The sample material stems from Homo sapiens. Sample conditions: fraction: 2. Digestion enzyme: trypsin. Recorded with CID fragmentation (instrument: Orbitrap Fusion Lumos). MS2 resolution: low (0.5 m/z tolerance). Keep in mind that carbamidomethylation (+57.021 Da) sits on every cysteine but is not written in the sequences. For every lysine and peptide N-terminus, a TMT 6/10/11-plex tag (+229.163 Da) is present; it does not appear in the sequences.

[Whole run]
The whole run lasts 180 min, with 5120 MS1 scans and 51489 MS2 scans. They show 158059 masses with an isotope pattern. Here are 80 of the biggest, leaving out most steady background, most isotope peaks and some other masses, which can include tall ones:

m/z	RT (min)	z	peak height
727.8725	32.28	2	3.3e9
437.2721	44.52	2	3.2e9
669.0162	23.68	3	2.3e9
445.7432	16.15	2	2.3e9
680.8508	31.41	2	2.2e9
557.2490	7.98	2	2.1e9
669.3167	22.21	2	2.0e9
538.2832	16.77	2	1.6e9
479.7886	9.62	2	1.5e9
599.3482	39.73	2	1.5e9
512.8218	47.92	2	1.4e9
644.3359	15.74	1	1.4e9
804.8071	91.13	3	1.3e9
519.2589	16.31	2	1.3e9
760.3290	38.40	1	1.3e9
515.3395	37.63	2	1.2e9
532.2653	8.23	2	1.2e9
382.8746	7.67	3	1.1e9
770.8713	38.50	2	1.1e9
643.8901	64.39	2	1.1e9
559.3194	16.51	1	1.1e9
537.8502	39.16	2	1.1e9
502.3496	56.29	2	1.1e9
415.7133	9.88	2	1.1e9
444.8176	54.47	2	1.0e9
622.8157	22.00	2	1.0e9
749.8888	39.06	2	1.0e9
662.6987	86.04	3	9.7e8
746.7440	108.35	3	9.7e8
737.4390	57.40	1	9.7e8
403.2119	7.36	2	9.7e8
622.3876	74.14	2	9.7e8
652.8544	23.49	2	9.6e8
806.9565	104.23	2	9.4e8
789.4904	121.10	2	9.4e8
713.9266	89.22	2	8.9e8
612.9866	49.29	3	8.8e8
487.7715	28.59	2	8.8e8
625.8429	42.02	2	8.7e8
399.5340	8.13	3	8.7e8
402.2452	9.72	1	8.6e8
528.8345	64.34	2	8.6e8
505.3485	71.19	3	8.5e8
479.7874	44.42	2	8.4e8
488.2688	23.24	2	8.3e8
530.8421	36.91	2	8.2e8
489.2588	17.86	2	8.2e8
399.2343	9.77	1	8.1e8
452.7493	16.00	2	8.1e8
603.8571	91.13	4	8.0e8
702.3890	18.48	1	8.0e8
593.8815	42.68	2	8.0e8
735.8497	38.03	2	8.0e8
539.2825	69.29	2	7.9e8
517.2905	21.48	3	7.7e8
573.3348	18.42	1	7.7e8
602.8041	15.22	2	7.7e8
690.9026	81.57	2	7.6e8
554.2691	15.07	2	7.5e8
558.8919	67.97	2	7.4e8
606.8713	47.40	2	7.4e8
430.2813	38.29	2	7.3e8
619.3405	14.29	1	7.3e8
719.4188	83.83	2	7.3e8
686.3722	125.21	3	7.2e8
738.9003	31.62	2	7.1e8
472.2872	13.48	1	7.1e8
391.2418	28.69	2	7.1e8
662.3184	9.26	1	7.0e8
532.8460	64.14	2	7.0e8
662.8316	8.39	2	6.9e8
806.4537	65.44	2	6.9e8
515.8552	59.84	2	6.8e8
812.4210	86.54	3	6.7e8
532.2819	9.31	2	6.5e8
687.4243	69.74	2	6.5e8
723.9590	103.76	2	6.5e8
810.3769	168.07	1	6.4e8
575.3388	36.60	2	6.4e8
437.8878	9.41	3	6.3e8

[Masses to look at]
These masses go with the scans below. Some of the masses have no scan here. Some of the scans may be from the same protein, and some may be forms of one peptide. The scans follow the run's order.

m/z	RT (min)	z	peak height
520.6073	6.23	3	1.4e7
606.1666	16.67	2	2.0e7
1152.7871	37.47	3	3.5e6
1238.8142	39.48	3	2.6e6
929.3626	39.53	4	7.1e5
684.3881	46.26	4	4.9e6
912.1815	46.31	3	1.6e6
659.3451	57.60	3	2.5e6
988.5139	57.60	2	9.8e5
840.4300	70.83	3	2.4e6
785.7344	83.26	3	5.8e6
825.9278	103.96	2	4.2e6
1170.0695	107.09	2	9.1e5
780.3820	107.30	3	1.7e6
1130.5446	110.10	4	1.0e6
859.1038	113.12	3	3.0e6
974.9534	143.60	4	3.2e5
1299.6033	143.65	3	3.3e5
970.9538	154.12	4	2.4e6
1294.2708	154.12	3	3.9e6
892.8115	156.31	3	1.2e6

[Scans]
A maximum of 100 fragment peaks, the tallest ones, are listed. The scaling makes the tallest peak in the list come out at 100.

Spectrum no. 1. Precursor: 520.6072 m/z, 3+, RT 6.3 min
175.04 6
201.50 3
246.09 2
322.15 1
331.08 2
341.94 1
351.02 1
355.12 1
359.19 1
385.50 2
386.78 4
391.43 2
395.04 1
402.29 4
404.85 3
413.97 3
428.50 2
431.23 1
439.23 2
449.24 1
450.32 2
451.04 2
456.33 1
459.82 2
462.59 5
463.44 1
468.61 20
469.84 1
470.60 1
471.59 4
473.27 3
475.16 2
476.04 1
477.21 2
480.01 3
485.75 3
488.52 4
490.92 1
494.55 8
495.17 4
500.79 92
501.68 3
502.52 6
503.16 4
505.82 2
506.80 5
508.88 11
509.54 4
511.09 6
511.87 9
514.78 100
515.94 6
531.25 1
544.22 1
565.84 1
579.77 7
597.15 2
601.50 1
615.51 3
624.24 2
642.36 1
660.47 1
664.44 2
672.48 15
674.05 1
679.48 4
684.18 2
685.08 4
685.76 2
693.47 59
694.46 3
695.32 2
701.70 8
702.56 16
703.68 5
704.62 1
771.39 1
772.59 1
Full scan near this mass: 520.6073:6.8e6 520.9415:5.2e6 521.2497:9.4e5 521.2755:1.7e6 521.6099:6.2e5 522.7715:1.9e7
Peak annotations: 175.04 is y1, 402.29 is y3, 514.78 is parent-H2O+++, 579.77 is b7++, 693.47 is b9++
First choice: ERQEQEEARR
Reliability: 0.99
Alternatives: nothing close

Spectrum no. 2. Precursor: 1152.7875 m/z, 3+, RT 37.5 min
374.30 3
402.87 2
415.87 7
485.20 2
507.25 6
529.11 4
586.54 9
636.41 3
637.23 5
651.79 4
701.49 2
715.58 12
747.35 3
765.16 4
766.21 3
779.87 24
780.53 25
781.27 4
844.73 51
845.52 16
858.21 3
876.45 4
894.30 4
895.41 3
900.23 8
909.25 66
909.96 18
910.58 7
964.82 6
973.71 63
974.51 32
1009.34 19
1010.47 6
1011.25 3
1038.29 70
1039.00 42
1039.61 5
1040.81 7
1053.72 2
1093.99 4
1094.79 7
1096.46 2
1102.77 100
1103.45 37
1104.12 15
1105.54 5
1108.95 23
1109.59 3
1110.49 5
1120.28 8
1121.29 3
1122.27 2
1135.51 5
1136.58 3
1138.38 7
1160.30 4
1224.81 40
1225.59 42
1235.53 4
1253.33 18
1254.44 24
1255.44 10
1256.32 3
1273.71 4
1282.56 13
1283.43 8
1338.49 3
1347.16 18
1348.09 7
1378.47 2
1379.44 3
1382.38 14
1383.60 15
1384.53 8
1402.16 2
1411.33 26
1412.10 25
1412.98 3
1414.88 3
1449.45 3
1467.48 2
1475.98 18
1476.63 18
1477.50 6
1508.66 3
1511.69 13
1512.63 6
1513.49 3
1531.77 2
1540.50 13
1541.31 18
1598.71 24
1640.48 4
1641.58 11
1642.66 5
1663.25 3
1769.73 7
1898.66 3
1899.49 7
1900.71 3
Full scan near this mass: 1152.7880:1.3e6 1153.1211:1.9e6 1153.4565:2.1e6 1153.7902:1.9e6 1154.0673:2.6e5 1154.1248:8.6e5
Peak annotations: 415.87 is b3++, 507.25 is y4, 586.54 is b6++, 701.49 is b2, 715.58 is b8++, 765.16 is y6, 779.87 is b9++, 844.73 is b10++, 894.30 is y7, 909.25 is b11++, 910.58 is b4-NH3, 973.71 is b12++, 1009.34 is y8, 1010.47 is y8 iso1, 1038.29 is b13++, 1039.61 is b5-NH3, 1102.77 is b14++, 1120.28 is y9-H2O, 1121.29 is y9-H2O iso1, 1138.38 is y9, 1160.30 is b15++, 1224.81 is b16++, 1253.33 is y10, 1382.38 is y11, 1411.33 is b19++, 1475.98 is b20++, 1511.69 is y12, 1512.63 is y12 iso1, 1540.50 is b21++, 1640.48 is y13, 1769.73 is y14, 1898.66 is y15
First choice: KNEPEDEEEEEEEEDEDEEEEDED
Reliability: 0.99
Alternatives: nothing close

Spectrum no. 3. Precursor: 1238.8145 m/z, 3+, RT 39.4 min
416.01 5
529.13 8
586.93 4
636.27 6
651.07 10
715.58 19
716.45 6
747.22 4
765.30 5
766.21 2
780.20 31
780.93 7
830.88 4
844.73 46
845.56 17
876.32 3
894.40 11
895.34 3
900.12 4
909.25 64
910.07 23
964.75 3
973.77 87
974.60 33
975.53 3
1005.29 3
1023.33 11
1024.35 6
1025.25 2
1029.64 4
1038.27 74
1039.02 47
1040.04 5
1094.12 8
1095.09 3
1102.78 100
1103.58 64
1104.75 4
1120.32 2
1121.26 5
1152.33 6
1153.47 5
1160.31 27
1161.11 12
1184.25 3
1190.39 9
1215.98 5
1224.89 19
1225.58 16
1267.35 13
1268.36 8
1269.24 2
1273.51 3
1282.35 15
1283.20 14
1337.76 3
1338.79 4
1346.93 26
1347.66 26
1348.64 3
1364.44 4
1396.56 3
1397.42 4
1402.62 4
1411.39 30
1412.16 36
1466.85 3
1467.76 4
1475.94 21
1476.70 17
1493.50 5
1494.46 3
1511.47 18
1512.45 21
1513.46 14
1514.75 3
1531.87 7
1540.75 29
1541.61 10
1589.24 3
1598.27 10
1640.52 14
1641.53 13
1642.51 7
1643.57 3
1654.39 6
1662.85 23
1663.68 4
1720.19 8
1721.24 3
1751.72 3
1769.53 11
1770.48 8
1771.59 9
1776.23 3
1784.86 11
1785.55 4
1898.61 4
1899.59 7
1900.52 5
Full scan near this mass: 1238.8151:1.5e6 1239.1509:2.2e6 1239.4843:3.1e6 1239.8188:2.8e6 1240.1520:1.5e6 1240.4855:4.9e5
Compared with scan 2, the neutral mass is about 258.08 Da heavier. Recurring here: scan 2's b11++, b12++, b13++, b14++, b15++, b16++, b19++ and b20++. Shifted by that mass: that scan's y4 to 765.30 (y6 here), y6 to 1023.33 (y8 here), y7 to 1152.33 (y9 here), y8 to 1267.35 (y10 here), y9 to 1396.56 (y11 here).
Peak annotations: 529.13 is b5++, 636.27 is y5, 651.07 is b7++, 715.58 is b8++, 747.22 is y6-H2O, 765.30 is y6, 766.21 is y6 iso1, 780.20 is b9++, 844.73 is b10++, 894.40 is y7, 895.34 is y7 iso1, 909.25 is b11++, 973.77 is b12++, 1023.33 is y8, 1024.35 is y8 iso1, 1038.27 is b13++, 1102.78 is b14++, 1152.33 is y9, 1153.47 is y9 iso1, 1160.31 is b15++, 1224.89 is b16++, 1267.35 is y10, 1268.36 is y10 iso1, 1282.35 is b17++, 1346.93 is b18++, 1396.56 is y11, 1411.39 is b19++, 1475.94 is b20++, 1493.50 is y12-H2O, 1494.46 is y12-H2O iso1, 1511.47 is y12, 1640.52 is y13, 1641.53 is y13 iso1, 1769.53 is y14, 1770.48 is y14 iso1, 1898.61 is y15
First choice: KNEPEDEEEEEEEEDEDEEEEDEDEE
Reliability: 0.99
Alternatives: nothing close

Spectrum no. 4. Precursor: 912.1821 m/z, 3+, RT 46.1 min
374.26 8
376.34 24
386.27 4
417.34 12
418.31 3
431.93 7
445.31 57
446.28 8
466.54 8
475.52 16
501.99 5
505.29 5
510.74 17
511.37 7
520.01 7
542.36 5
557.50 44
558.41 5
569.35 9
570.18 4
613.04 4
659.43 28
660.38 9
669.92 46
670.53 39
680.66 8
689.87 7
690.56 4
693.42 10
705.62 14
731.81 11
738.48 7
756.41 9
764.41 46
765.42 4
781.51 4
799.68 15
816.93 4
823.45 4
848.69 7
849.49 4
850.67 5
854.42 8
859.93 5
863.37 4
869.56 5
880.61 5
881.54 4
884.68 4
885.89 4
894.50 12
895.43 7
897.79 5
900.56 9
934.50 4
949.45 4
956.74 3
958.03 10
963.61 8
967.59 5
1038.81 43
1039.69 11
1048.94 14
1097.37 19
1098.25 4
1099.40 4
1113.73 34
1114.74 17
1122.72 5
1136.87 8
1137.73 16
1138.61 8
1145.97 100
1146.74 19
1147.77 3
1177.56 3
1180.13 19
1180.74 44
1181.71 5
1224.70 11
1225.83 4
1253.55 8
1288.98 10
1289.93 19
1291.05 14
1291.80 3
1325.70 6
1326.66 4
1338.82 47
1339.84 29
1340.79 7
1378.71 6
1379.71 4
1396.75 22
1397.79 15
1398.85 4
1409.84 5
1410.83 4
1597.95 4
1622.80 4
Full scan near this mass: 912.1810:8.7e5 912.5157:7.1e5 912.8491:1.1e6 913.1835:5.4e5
Peak annotations: 374.26 is b2, 376.34 is y1, 417.34 is a3, 445.31 is b3, 446.28 is b3 iso1, 542.36 is b4, 557.50 is y6++, 569.35 is b11++, 659.43 is y4, 660.38 is y4 iso1, 669.92 is y8++, 705.62 is y9++, 731.81 is y18+++, 764.41 is y19+++, 799.68 is y11++, 823.45 is b7, 880.61 is b8, 884.68 is y13++, 956.74 is y15++, 967.59 is b9, 1038.81 is b18++, 1048.94 is y17++, 1097.37 is y18++, 1113.73 is y6, 1114.74 is y6 iso1, 1122.72 is b20++, 1137.73 is b11, 1138.61 is b11 iso1, 1145.97 is y19++, 1180.13 is b21++, 1224.70 is b12, 1225.83 is b12 iso1, 1325.70 is b13, 1326.66 is b13 iso1, 1338.82 is y8, 1339.84 is y8 iso1, 1378.71 is b14-H2O, 1379.71 is b14-H2O iso1, 1396.75 is b14, 1397.79 is b14 iso1, 1409.84 is y9, 1410.83 is y9 iso1, 1597.95 is y11
First choice: SGAPPPSGSAVSTAPQPKPADK
Reliability: 0.99
Alternatives: nothing close

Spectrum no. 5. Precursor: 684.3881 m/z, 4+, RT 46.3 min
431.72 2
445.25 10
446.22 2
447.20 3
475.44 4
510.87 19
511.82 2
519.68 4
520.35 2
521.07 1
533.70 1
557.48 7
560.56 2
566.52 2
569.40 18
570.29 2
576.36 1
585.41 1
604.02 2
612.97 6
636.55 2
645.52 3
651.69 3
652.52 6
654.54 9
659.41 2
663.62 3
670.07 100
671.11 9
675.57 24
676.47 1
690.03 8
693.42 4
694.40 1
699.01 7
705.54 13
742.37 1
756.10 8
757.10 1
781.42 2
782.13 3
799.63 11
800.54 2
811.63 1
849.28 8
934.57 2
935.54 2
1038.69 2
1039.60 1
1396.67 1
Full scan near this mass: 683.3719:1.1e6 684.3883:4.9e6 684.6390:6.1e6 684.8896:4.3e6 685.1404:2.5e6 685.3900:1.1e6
The same neutral mass as scan 4, in a different charge state and at about the same time. Shared peaks include scan 4's b3, b11++, y4, y6++, y8++, y9++ and y11++.
Peak annotations: 445.25 is b3, 446.22 is b3 iso1, 557.48 is y6++, 566.52 is y12+++, 569.40 is b11++, 612.97 is b12++, 654.54 is b13-H2O++, 659.41 is y4, 663.62 is b13++, 670.07 is y8++, 690.03 is b14-H2O++, 699.01 is b14++, 705.54 is y9++, 756.10 is y10++, 799.63 is y11++, 849.28 is y12++
First choice: SGAPPPSGSAVSTAPQPKPADK
Reliability: 0.90
Alternatives: nothing close

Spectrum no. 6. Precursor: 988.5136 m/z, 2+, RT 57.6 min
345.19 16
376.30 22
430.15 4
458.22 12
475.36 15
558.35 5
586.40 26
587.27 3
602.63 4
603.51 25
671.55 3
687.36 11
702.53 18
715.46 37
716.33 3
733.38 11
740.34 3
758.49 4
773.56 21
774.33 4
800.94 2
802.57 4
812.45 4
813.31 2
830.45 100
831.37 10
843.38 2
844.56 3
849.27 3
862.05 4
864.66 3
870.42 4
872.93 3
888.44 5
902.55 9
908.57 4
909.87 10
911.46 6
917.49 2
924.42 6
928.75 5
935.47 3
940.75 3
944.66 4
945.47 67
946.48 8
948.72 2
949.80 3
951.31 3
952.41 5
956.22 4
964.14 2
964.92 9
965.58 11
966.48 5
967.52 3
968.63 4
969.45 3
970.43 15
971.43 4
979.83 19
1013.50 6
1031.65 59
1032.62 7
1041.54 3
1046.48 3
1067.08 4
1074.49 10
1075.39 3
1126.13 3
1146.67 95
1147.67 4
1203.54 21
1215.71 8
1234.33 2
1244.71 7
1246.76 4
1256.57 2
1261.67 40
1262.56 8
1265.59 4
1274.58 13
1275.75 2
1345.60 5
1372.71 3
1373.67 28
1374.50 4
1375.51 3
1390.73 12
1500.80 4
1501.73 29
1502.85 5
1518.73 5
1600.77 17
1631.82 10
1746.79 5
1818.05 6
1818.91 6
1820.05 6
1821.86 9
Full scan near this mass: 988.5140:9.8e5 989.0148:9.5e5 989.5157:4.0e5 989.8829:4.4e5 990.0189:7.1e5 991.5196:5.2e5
Peak annotations: 345.19 is b1, 376.30 is y1, 458.22 is b2, 475.36 is y2, 558.35 is a3, 586.40 is b3, 587.27 is b3 iso1, 603.51 is y3, 702.53 is y4, 715.46 is b4, 716.33 is b4 iso1, 773.56 is y5, 812.45 is b5-H2O, 813.31 is b5-H2O iso1, 830.45 is b5, 831.37 is b5 iso1, 902.55 is y6, 917.49 is a6, 945.47 is b6, 946.48 is b6 iso1, 979.83 is parent-H2O++, 1031.65 is y7, 1032.62 is y7 iso1, 1046.48 is a7, 1074.49 is b7, 1075.39 is b7 iso1, 1146.67 is y8, 1147.67 is y8 iso1, 1203.54 is b8, 1244.71 is y9-NH3, 1256.57 is b9-H2O, 1261.67 is y9, 1262.56 is y9 iso1, 1274.58 is b9, 1275.75 is b9 iso1, 1372.71 is y10-H2O, 1373.67 is b10, 1374.50 is b10 iso1, 1390.73 is y10, 1500.80 is y11-H2O, 1501.73 is b11, 1502.85 is b11 iso1, 1518.73 is y11, 1600.77 is b12, 1631.82 is y12
First choice: DIQEN(+0.98)DEEAVQVK
Reliability: 0.99
Alternatives: nothing close

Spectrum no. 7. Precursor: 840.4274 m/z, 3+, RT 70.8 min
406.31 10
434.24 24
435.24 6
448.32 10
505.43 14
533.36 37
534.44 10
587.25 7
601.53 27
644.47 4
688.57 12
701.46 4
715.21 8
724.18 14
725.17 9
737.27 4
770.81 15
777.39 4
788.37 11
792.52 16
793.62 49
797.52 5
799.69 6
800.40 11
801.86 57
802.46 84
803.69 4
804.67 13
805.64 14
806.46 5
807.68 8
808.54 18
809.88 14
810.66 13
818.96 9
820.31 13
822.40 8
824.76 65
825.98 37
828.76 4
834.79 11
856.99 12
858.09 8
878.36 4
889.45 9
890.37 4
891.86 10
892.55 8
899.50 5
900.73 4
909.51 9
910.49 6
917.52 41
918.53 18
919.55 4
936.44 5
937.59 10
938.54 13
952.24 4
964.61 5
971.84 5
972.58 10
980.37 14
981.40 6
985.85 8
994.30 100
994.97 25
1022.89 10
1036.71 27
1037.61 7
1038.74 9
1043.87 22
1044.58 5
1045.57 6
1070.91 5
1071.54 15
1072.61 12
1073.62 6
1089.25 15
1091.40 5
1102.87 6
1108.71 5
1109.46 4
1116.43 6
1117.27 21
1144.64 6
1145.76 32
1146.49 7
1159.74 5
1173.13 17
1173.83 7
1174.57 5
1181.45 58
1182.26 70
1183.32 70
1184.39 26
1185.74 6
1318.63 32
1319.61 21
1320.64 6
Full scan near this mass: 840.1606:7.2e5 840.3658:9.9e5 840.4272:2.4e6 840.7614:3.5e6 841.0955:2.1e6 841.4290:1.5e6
Peak annotations: 406.31 is a2, 434.24 is b2, 435.24 is b2 iso1, 448.32 is y3, 505.43 is a3, 533.36 is b3, 534.44 is b3 iso1, 601.53 is b9++, 701.46 is b5, 737.27 is y5, 788.37 is b6, 801.86 is y13++, 834.79 is parent-H2O+++, 899.50 is b7-H2O, 909.51 is y7, 910.49 is y7 iso1, 917.52 is b7, 918.53 is b7 iso1, 980.37 is y8, 981.40 is y8 iso1, 994.30 is y17++, 1036.71 is b17++, 1043.87 is y18++, 1045.57 is b8, 1117.27 is y19++, 1173.13 is b19++, 1318.63 is y11, 1319.61 is y11 iso1
First choice: GFVPASEQRPLQATACECLR
Reliability: 0.99
Alternatives: nothing close

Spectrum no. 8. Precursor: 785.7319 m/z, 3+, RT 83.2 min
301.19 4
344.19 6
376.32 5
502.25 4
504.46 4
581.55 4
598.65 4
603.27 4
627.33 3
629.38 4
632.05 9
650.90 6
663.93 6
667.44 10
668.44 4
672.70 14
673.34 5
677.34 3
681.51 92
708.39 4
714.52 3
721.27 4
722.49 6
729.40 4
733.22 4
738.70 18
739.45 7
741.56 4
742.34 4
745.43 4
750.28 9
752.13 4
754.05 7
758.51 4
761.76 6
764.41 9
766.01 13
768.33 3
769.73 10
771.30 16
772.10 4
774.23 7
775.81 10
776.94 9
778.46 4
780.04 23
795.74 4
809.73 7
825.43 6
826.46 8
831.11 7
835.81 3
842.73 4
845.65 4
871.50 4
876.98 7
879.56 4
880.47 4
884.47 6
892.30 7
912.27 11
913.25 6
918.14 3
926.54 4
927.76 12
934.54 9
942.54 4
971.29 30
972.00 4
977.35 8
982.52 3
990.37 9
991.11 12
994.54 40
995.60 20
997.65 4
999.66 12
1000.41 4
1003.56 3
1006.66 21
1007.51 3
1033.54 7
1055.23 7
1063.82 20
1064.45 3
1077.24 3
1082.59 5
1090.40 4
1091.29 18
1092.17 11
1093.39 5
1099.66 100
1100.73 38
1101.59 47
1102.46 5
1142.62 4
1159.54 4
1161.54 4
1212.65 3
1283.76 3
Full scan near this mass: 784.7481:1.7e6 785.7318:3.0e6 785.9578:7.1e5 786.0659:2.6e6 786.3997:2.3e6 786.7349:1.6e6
Peak annotations: none
First choice: no reliable match

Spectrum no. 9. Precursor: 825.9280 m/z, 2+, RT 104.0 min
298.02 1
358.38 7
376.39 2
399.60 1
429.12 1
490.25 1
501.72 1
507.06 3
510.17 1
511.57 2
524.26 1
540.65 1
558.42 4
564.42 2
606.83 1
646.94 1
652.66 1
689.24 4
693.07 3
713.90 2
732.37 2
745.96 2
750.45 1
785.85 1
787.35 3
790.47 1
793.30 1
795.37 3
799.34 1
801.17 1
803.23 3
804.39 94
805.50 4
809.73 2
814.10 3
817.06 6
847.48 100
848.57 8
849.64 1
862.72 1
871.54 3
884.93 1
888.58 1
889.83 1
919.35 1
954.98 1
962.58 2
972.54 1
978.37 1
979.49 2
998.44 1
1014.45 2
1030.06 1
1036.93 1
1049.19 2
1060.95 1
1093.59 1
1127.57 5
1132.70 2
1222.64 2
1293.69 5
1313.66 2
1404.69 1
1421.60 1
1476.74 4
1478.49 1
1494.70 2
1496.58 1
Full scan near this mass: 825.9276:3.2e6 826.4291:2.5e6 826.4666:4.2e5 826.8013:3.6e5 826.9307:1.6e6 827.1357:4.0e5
Peak annotations: 358.38 is b1, 558.42 is b3, 689.24 is b4, 787.35 is b5-NH3, 804.39 is b5, 805.50 is b5 iso1, 817.06 is parent-H2O++, 847.48 is y6, 848.57 is y6 iso1, 1014.45 is b7, 1127.57 is b8, 1222.64 is y9, 1293.69 is y10, 1476.74 is b10
First choice: QAEMDPILWYR
Reliability: 0.99
Alternatives: nothing close

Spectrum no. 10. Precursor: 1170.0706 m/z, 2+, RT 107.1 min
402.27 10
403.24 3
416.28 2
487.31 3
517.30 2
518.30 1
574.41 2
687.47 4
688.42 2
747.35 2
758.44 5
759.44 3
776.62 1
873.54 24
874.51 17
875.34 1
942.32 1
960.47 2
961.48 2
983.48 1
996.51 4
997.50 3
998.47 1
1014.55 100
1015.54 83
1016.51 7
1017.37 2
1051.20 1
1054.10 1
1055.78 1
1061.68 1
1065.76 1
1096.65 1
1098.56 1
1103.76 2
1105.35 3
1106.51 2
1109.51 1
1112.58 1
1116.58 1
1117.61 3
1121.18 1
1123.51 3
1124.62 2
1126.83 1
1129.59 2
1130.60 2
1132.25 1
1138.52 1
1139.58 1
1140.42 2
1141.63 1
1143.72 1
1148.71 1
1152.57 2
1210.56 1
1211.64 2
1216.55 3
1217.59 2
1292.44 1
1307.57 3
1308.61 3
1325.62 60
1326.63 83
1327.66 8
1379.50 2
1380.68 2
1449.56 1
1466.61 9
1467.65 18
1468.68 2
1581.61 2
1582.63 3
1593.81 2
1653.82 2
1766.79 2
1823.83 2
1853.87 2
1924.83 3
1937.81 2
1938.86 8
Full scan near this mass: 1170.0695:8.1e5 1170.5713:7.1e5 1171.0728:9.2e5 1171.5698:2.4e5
Peak annotations: 402.27 is y4, 403.24 is y4 iso1, 487.31 is b2, 517.30 is y5, 574.41 is b3, 687.47 is b4, 688.42 is b4 iso1, 747.35 is y7, 758.44 is b5, 759.44 is b5 iso1, 873.54 is b6, 874.51 is b6 iso1, 960.47 is b7, 996.51 is y10-H2O, 1014.55 is y10, 1123.51 is b8, 1124.62 is b8 iso1, 1129.59 is y11, 1130.60 is y11 iso1, 1216.55 is y12, 1217.59 is y12 iso1, 1307.57 is b10-H2O, 1308.61 is b10-NH3, 1325.62 is b10, 1466.61 is y14
First choice: WASLADSYSDPGLTEDGLGR
Reliability: 0.99
Alternatives: nothing close

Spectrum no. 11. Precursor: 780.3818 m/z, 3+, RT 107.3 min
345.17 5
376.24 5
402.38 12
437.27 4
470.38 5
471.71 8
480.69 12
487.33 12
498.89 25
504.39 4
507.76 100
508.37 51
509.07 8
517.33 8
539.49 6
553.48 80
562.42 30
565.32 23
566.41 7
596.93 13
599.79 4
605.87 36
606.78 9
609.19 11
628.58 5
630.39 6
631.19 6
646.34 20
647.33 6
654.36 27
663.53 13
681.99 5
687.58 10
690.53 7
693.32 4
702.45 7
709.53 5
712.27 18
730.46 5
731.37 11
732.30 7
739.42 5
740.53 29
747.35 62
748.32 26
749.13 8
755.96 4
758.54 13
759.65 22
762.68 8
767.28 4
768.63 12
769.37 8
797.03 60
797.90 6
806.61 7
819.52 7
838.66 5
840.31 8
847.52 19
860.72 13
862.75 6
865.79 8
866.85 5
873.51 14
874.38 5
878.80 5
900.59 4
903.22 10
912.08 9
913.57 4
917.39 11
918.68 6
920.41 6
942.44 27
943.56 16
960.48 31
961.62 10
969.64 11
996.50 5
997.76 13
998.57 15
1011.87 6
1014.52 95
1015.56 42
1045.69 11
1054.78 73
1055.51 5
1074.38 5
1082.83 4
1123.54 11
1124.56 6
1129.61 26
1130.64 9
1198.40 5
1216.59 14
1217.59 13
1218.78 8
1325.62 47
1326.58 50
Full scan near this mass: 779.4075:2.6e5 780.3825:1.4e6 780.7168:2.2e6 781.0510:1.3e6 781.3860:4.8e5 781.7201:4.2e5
Same neutral mass as scan 10, at another charge and at about the same time. Shared peaks include scan 10's b8, b10, y4, y5, y7, y10, y11 and y12.
Peak annotations: 345.17 is y3, 402.38 is y4, 487.33 is b2, 498.89 is y10-H2O++, 507.76 is y10++, 517.33 is y5, 565.32 is y11++, 605.87 is b9++, 609.19 is y12++, 646.34 is y6, 647.33 is y6 iso1, 654.36 is b10-H2O++, 663.53 is b10++, 690.53 is y13++, 731.37 is b12-H2O++, 740.53 is b12++ or b5-H2O, 747.35 is y7, 748.32 is y7 iso1, 758.54 is b5, 797.03 is b13++, 847.52 is b14++, 873.51 is b6, 912.08 is b15++, 917.39 is y9, 942.44 is b7-H2O, 943.56 is b7-H2O iso1, 960.48 is b7, 961.62 is b7 iso1, 969.64 is b16++, 996.50 is y10-H2O, 1014.52 is y10, 1015.56 is y10 iso1, 1045.69 is b18-H2O++, 1054.78 is b18++, 1123.54 is b8, 1124.56 is b8 iso1, 1129.61 is y11, 1130.64 is y11 iso1, 1216.59 is y12, 1217.59 is y12 iso1, 1325.62 is b10
First choice: WASLADSYSDPGLTEDGLGR
Reliability: 0.99
Alternatives: nothing close

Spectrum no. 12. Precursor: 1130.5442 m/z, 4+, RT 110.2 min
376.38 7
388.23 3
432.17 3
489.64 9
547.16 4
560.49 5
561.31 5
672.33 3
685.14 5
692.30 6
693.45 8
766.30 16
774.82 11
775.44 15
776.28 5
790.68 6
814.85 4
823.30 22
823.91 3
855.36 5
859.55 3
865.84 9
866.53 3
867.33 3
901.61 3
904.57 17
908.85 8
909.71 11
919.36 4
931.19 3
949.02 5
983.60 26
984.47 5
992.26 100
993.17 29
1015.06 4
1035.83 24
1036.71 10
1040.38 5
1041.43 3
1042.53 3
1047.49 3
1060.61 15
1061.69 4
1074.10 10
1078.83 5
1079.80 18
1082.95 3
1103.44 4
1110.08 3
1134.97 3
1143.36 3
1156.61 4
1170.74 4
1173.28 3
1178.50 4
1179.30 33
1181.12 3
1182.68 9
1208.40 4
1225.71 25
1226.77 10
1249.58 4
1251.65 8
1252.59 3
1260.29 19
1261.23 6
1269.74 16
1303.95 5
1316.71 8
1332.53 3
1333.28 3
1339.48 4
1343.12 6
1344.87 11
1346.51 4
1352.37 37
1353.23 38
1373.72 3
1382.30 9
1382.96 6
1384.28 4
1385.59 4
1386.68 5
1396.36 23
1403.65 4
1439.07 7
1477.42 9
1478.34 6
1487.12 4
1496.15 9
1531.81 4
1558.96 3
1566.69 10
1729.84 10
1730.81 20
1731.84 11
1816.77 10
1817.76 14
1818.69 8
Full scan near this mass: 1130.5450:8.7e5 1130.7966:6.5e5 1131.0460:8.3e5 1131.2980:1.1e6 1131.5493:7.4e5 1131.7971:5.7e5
Peak annotations: 376.38 is y1, 388.23 is y5++, 432.17 is b2, 560.49 is y3, 692.30 is b4, 775.44 is y5, 776.28 is y5 iso1, 855.36 is b5, 904.57 is y6, 983.60 is b6, 984.47 is b6 iso1, 992.26 is y18++, 1035.83 is y19++, 1040.38 is b7, 1041.43 is b7 iso1, 1060.61 is y8, 1061.69 is y8 iso1, 1225.71 is b19++, 1260.29 is y23++ or b20-H2O++, 1316.71 is b9, 1352.37 is y25++, 1385.59 is b10-H2O, 1403.65 is b10, 1477.42 is y27++, 1558.96 is y28++, 1566.69 is b11, 1729.84 is b12, 1816.77 is b13, 1817.76 is b13 iso1
First choice: DSPYYQGFESYYSPSYAQSSPGALNPSSQAGVESQALK
Reliability: 0.99
Alternatives: nothing close

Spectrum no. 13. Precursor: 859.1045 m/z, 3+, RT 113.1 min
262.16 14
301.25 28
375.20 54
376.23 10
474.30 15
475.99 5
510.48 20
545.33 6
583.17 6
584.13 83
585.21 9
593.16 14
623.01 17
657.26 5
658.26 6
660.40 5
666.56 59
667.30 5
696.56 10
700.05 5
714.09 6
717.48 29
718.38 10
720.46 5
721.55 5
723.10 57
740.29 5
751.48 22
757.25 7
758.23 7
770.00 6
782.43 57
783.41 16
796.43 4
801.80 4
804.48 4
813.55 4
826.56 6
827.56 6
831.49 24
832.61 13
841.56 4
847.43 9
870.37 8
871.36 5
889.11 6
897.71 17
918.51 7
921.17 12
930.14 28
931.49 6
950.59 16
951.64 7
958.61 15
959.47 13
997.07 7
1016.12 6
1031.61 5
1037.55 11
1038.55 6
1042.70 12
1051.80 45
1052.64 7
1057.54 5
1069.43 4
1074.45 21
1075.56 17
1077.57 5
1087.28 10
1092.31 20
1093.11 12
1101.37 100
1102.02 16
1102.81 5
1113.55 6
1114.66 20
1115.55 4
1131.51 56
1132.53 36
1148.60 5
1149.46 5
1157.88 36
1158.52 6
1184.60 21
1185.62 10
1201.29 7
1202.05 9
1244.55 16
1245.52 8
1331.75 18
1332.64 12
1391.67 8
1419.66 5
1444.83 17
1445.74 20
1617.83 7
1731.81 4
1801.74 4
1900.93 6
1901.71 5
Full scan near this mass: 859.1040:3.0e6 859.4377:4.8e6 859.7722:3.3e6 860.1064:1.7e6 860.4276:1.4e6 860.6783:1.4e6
Peak annotations: 262.16 is y2, 301.25 is b1, 375.20 is y3, 376.23 is y3 iso1, 474.30 is y4, 545.33 is y5, 584.13 is b4, 585.21 is b4 iso1, 623.01 is y12++, 660.40 is y6, 666.56 is b11++, 696.56 is y13++, 714.09 is b12-H2O++, 717.48 is y7, 718.38 is y7 iso1, 723.10 is b12++, 751.48 is b13++, 770.00 is y14++, 782.43 is b6, 783.41 is b6 iso1, 804.48 is y15-H2O++, 831.49 is y8, 832.61 is y8 iso1, 897.71 is y17++, 921.17 is b16-H2O++, 930.14 is b16++, 950.59 is b8, 951.64 is b8 iso1, 958.61 is b17++, 1016.12 is b18++, 1037.55 is b9, 1038.55 is b9 iso1, 1042.70 is b19-H2O++, 1051.80 is b19++, 1057.54 is y10-NH3, 1074.45 is y10, 1075.56 is y10 iso1, 1092.31 is b20-H2O++, 1101.37 is b20++, 1113.55 is y11-H2O, 1131.51 is y11, 1132.53 is y11 iso1, 1148.60 is b21-H2O++, 1157.88 is b21++, 1184.60 is b10, 1185.62 is b10 iso1, 1201.29 is b22++, 1244.55 is y12, 1245.52 is y12 iso1, 1331.75 is b11, 1332.64 is b11 iso1, 1391.67 is y13, 1444.83 is b12
First choice: APGEPTPASFFIGDQNGDAVLSR
Reliability: 0.99
Alternatives: nothing close

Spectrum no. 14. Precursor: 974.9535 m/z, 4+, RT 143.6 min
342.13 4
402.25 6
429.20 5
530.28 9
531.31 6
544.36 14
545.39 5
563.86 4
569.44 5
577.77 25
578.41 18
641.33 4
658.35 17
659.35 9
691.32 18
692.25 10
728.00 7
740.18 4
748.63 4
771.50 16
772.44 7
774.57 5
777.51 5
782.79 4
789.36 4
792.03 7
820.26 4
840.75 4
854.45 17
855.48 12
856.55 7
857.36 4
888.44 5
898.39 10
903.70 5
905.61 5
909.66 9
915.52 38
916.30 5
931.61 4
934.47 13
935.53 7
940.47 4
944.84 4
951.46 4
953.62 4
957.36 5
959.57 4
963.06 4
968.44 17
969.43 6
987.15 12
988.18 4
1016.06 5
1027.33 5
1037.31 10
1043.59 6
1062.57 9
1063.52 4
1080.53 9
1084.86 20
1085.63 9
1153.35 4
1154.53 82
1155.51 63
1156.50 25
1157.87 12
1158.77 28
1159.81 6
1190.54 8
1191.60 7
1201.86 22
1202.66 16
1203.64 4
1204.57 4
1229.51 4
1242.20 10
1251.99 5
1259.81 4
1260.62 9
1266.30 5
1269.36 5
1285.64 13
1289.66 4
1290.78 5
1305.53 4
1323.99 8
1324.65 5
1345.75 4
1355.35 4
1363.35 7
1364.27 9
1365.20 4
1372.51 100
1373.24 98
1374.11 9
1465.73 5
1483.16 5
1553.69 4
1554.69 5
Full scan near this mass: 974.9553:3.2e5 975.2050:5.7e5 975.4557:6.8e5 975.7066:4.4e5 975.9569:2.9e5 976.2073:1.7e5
Peak annotations: 402.25 is y3, 429.20 is b2, 530.28 is y4, 544.36 is b3, 545.39 is b3 iso1, 577.77 is b7++, 641.33 is y5-NH3, 658.35 is y5, 659.35 is y5 iso1, 691.32 is b4, 692.25 is b4 iso1, 771.50 is y6, 772.44 is y6 iso1, 854.45 is b5, 855.48 is b5 iso1, 934.47 is y7, 935.53 is y7 iso1, 940.47 is a6, 951.46 is b6-NH3, 968.44 is b6, 969.43 is b6 iso1, 1062.57 is y8, 1063.52 is y8 iso1, 1084.86 is y18++, 1154.53 is b7, 1155.51 is b7 iso1, 1157.87 is y19++, 1190.54 is y9, 1191.60 is y9 iso1, 1201.86 is y20++, 1266.30 is y21++, 1289.66 is y10, 1372.51 is y23++
First choice: AQDFYNWPDESFDEM(+15.99)DSTLAVQQYIQQNIR
Reliability: 0.99
Alternatives: nothing close

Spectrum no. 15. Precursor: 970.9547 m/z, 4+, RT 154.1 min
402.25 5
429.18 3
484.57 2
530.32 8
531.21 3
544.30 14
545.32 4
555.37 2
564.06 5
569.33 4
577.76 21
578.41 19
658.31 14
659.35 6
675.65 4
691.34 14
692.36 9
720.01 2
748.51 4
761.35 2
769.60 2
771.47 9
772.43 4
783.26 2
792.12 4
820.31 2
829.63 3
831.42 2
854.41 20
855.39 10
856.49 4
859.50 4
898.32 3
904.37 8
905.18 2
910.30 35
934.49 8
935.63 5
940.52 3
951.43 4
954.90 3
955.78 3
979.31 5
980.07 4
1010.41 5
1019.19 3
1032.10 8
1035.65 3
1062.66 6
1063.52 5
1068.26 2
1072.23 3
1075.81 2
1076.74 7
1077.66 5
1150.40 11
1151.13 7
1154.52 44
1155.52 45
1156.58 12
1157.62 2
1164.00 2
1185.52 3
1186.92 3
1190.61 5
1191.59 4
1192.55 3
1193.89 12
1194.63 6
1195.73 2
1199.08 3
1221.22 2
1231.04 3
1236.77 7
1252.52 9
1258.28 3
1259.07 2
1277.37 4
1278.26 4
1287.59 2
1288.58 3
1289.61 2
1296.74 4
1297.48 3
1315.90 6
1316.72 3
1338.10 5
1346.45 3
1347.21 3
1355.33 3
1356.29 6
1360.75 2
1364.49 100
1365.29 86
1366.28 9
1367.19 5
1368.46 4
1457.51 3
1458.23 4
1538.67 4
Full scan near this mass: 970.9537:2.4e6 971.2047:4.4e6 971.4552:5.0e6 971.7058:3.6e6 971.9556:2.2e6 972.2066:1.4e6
Relative to scan 14, this peptide measures about 16.00 Da lighter. The peaks in common include scan 14's b7, b7++, y3, y4, y5, y6, y7 and y9. Shifted by that mass, divided by the ion's charge: that scan's y20++ to 1193.89, y23++ to 1364.49.
Peak annotations: 402.25 is y3, 429.18 is b2, 530.32 is y4, 531.21 is y4 iso1, 544.30 is b3, 545.32 is b3 iso1, 577.76 is b7++, 658.31 is y5, 659.35 is y5 iso1, 691.34 is b4, 771.47 is y6, 772.43 is y6 iso1, 854.41 is b5, 855.39 is b5 iso1, 934.49 is y7, 935.63 is y7 iso1, 951.43 is b6-NH3, 1150.40 is y19++, 1154.52 is b7, 1190.61 is y9, 1191.59 is y9 iso1, 1193.89 is y20++, 1252.52 is b19-H2O++ or b19-NH3++, 1360.75 is y11, 1364.49 is y23++
First choice: AQDFYNWPDESFDEMDSTLAVQQYIQQNIR
Reliability: 0.99
Alternatives: nothing close

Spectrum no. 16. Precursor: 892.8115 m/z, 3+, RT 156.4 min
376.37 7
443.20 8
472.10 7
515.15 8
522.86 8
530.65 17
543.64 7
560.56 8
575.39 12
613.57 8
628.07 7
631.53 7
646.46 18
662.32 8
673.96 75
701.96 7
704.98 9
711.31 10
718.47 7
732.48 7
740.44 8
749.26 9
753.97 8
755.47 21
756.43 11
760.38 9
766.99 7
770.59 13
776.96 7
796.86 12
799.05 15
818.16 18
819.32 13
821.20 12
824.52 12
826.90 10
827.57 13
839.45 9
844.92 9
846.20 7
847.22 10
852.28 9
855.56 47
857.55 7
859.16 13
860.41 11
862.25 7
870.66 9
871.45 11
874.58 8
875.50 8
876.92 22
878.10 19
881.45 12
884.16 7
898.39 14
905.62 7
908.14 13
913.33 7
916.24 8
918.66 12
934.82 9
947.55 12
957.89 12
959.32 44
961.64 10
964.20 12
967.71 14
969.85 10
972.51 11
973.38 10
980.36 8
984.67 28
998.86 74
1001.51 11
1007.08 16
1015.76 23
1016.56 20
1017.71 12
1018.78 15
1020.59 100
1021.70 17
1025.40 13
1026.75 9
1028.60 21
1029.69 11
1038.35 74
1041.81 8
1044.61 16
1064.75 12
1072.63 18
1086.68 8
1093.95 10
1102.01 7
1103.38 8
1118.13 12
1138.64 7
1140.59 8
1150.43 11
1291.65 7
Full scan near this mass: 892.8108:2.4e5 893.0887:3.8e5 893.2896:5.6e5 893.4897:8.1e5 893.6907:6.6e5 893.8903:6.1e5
Peak annotations: 575.39 is y5, 646.46 is y6, 755.47 is b5, 756.43 is b5 iso1, 799.05 is b12++, 855.56 is b13++, 913.33 is y16++, 961.64 is y17++, 967.71 is y9, 1103.38 is y20++, 1140.59 is b8
First choice: IEAVLPQCDLNNLSSFATSVLR
Reliability: 0.90
Alternatives: nothing close

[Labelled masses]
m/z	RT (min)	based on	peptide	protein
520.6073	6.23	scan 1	ERQEQEEARR	CTTN
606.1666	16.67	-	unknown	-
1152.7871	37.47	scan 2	KNEPEDEEEEEEEEDEDEEEEDED	HMGB2
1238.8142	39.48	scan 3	KNEPEDEEEEEEEEDEDEEEEDEDEE	HMGB2
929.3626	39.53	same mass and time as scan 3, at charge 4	KNEPEDEEEEEEEEDEDEEEEDEDEE	HMGB2
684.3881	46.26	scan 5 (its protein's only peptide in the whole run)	SGAPPPSGSAVSTAPQPKPADK	SRPK1 (rests on one peptide)
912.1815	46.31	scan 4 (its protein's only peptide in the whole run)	SGAPPPSGSAVSTAPQPKPADK	SRPK1 (rests on one peptide)
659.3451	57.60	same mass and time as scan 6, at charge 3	DIQEN(+0.98)DEEAVQVK	PSMD11
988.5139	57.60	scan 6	DIQEN(+0.98)DEEAVQVK	PSMD11
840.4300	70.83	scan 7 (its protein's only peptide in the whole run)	GFVPASEQRPLQATACECLR	AP5B1 (rests on one peptide)
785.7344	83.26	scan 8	unknown	-
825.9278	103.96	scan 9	QAEMDPILWYR	ZNF609
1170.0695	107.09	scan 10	WASLADSYSDPGLTEDGLGR	CEP170B
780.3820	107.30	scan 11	WASLADSYSDPGLTEDGLGR	CEP170B
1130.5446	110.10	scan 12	DSPYYQGFESYYSPSYAQSSPGALNPSSQAGVESQALK	ZNF609
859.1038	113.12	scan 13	APGEPTPASFFIGDQNGDAVLSR	CEP170B
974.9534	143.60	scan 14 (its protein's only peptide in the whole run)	AQDFYNWPDESFDEM(+15.99)DSTLAVQQYIQQNIR	MOB4 (rests on one peptide)
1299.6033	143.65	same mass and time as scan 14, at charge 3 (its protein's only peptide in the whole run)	AQDFYNWPDESFDEM(+15.99)DSTLAVQQYIQQNIR	MOB4 (rests on one peptide)
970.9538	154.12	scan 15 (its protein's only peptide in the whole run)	AQDFYNWPDESFDEMDSTLAVQQYIQQNIR	MOB4 (rests on one peptide)
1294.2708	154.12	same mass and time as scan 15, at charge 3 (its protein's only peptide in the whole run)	AQDFYNWPDESFDEMDSTLAVQQYIQQNIR	MOB4 (rests on one peptide)
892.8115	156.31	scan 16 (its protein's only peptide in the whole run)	IEAVLPQCDLNNLSSFATSVLR	FASTKD1 (rests on one peptide)

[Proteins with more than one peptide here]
- Scans 2 and 3: 2 peptides of High mobility group protein B2 (HMGB2, P26583). These scans cover residues 184-209 of its 209 residues.
- Scans 9 and 12: 2 peptides of Zinc finger protein 609 (ZNF609, O15014). These scans cover residues 888-925 and 1123-1133 of its 1411 residues.
- Scans 10, 11 and 13: 2 peptides of Centrosomal protein of 170 kDa protein B (CEP170B, Q9Y4F5). These scans cover residues 665-684 and 788-810 of its 1589 residues.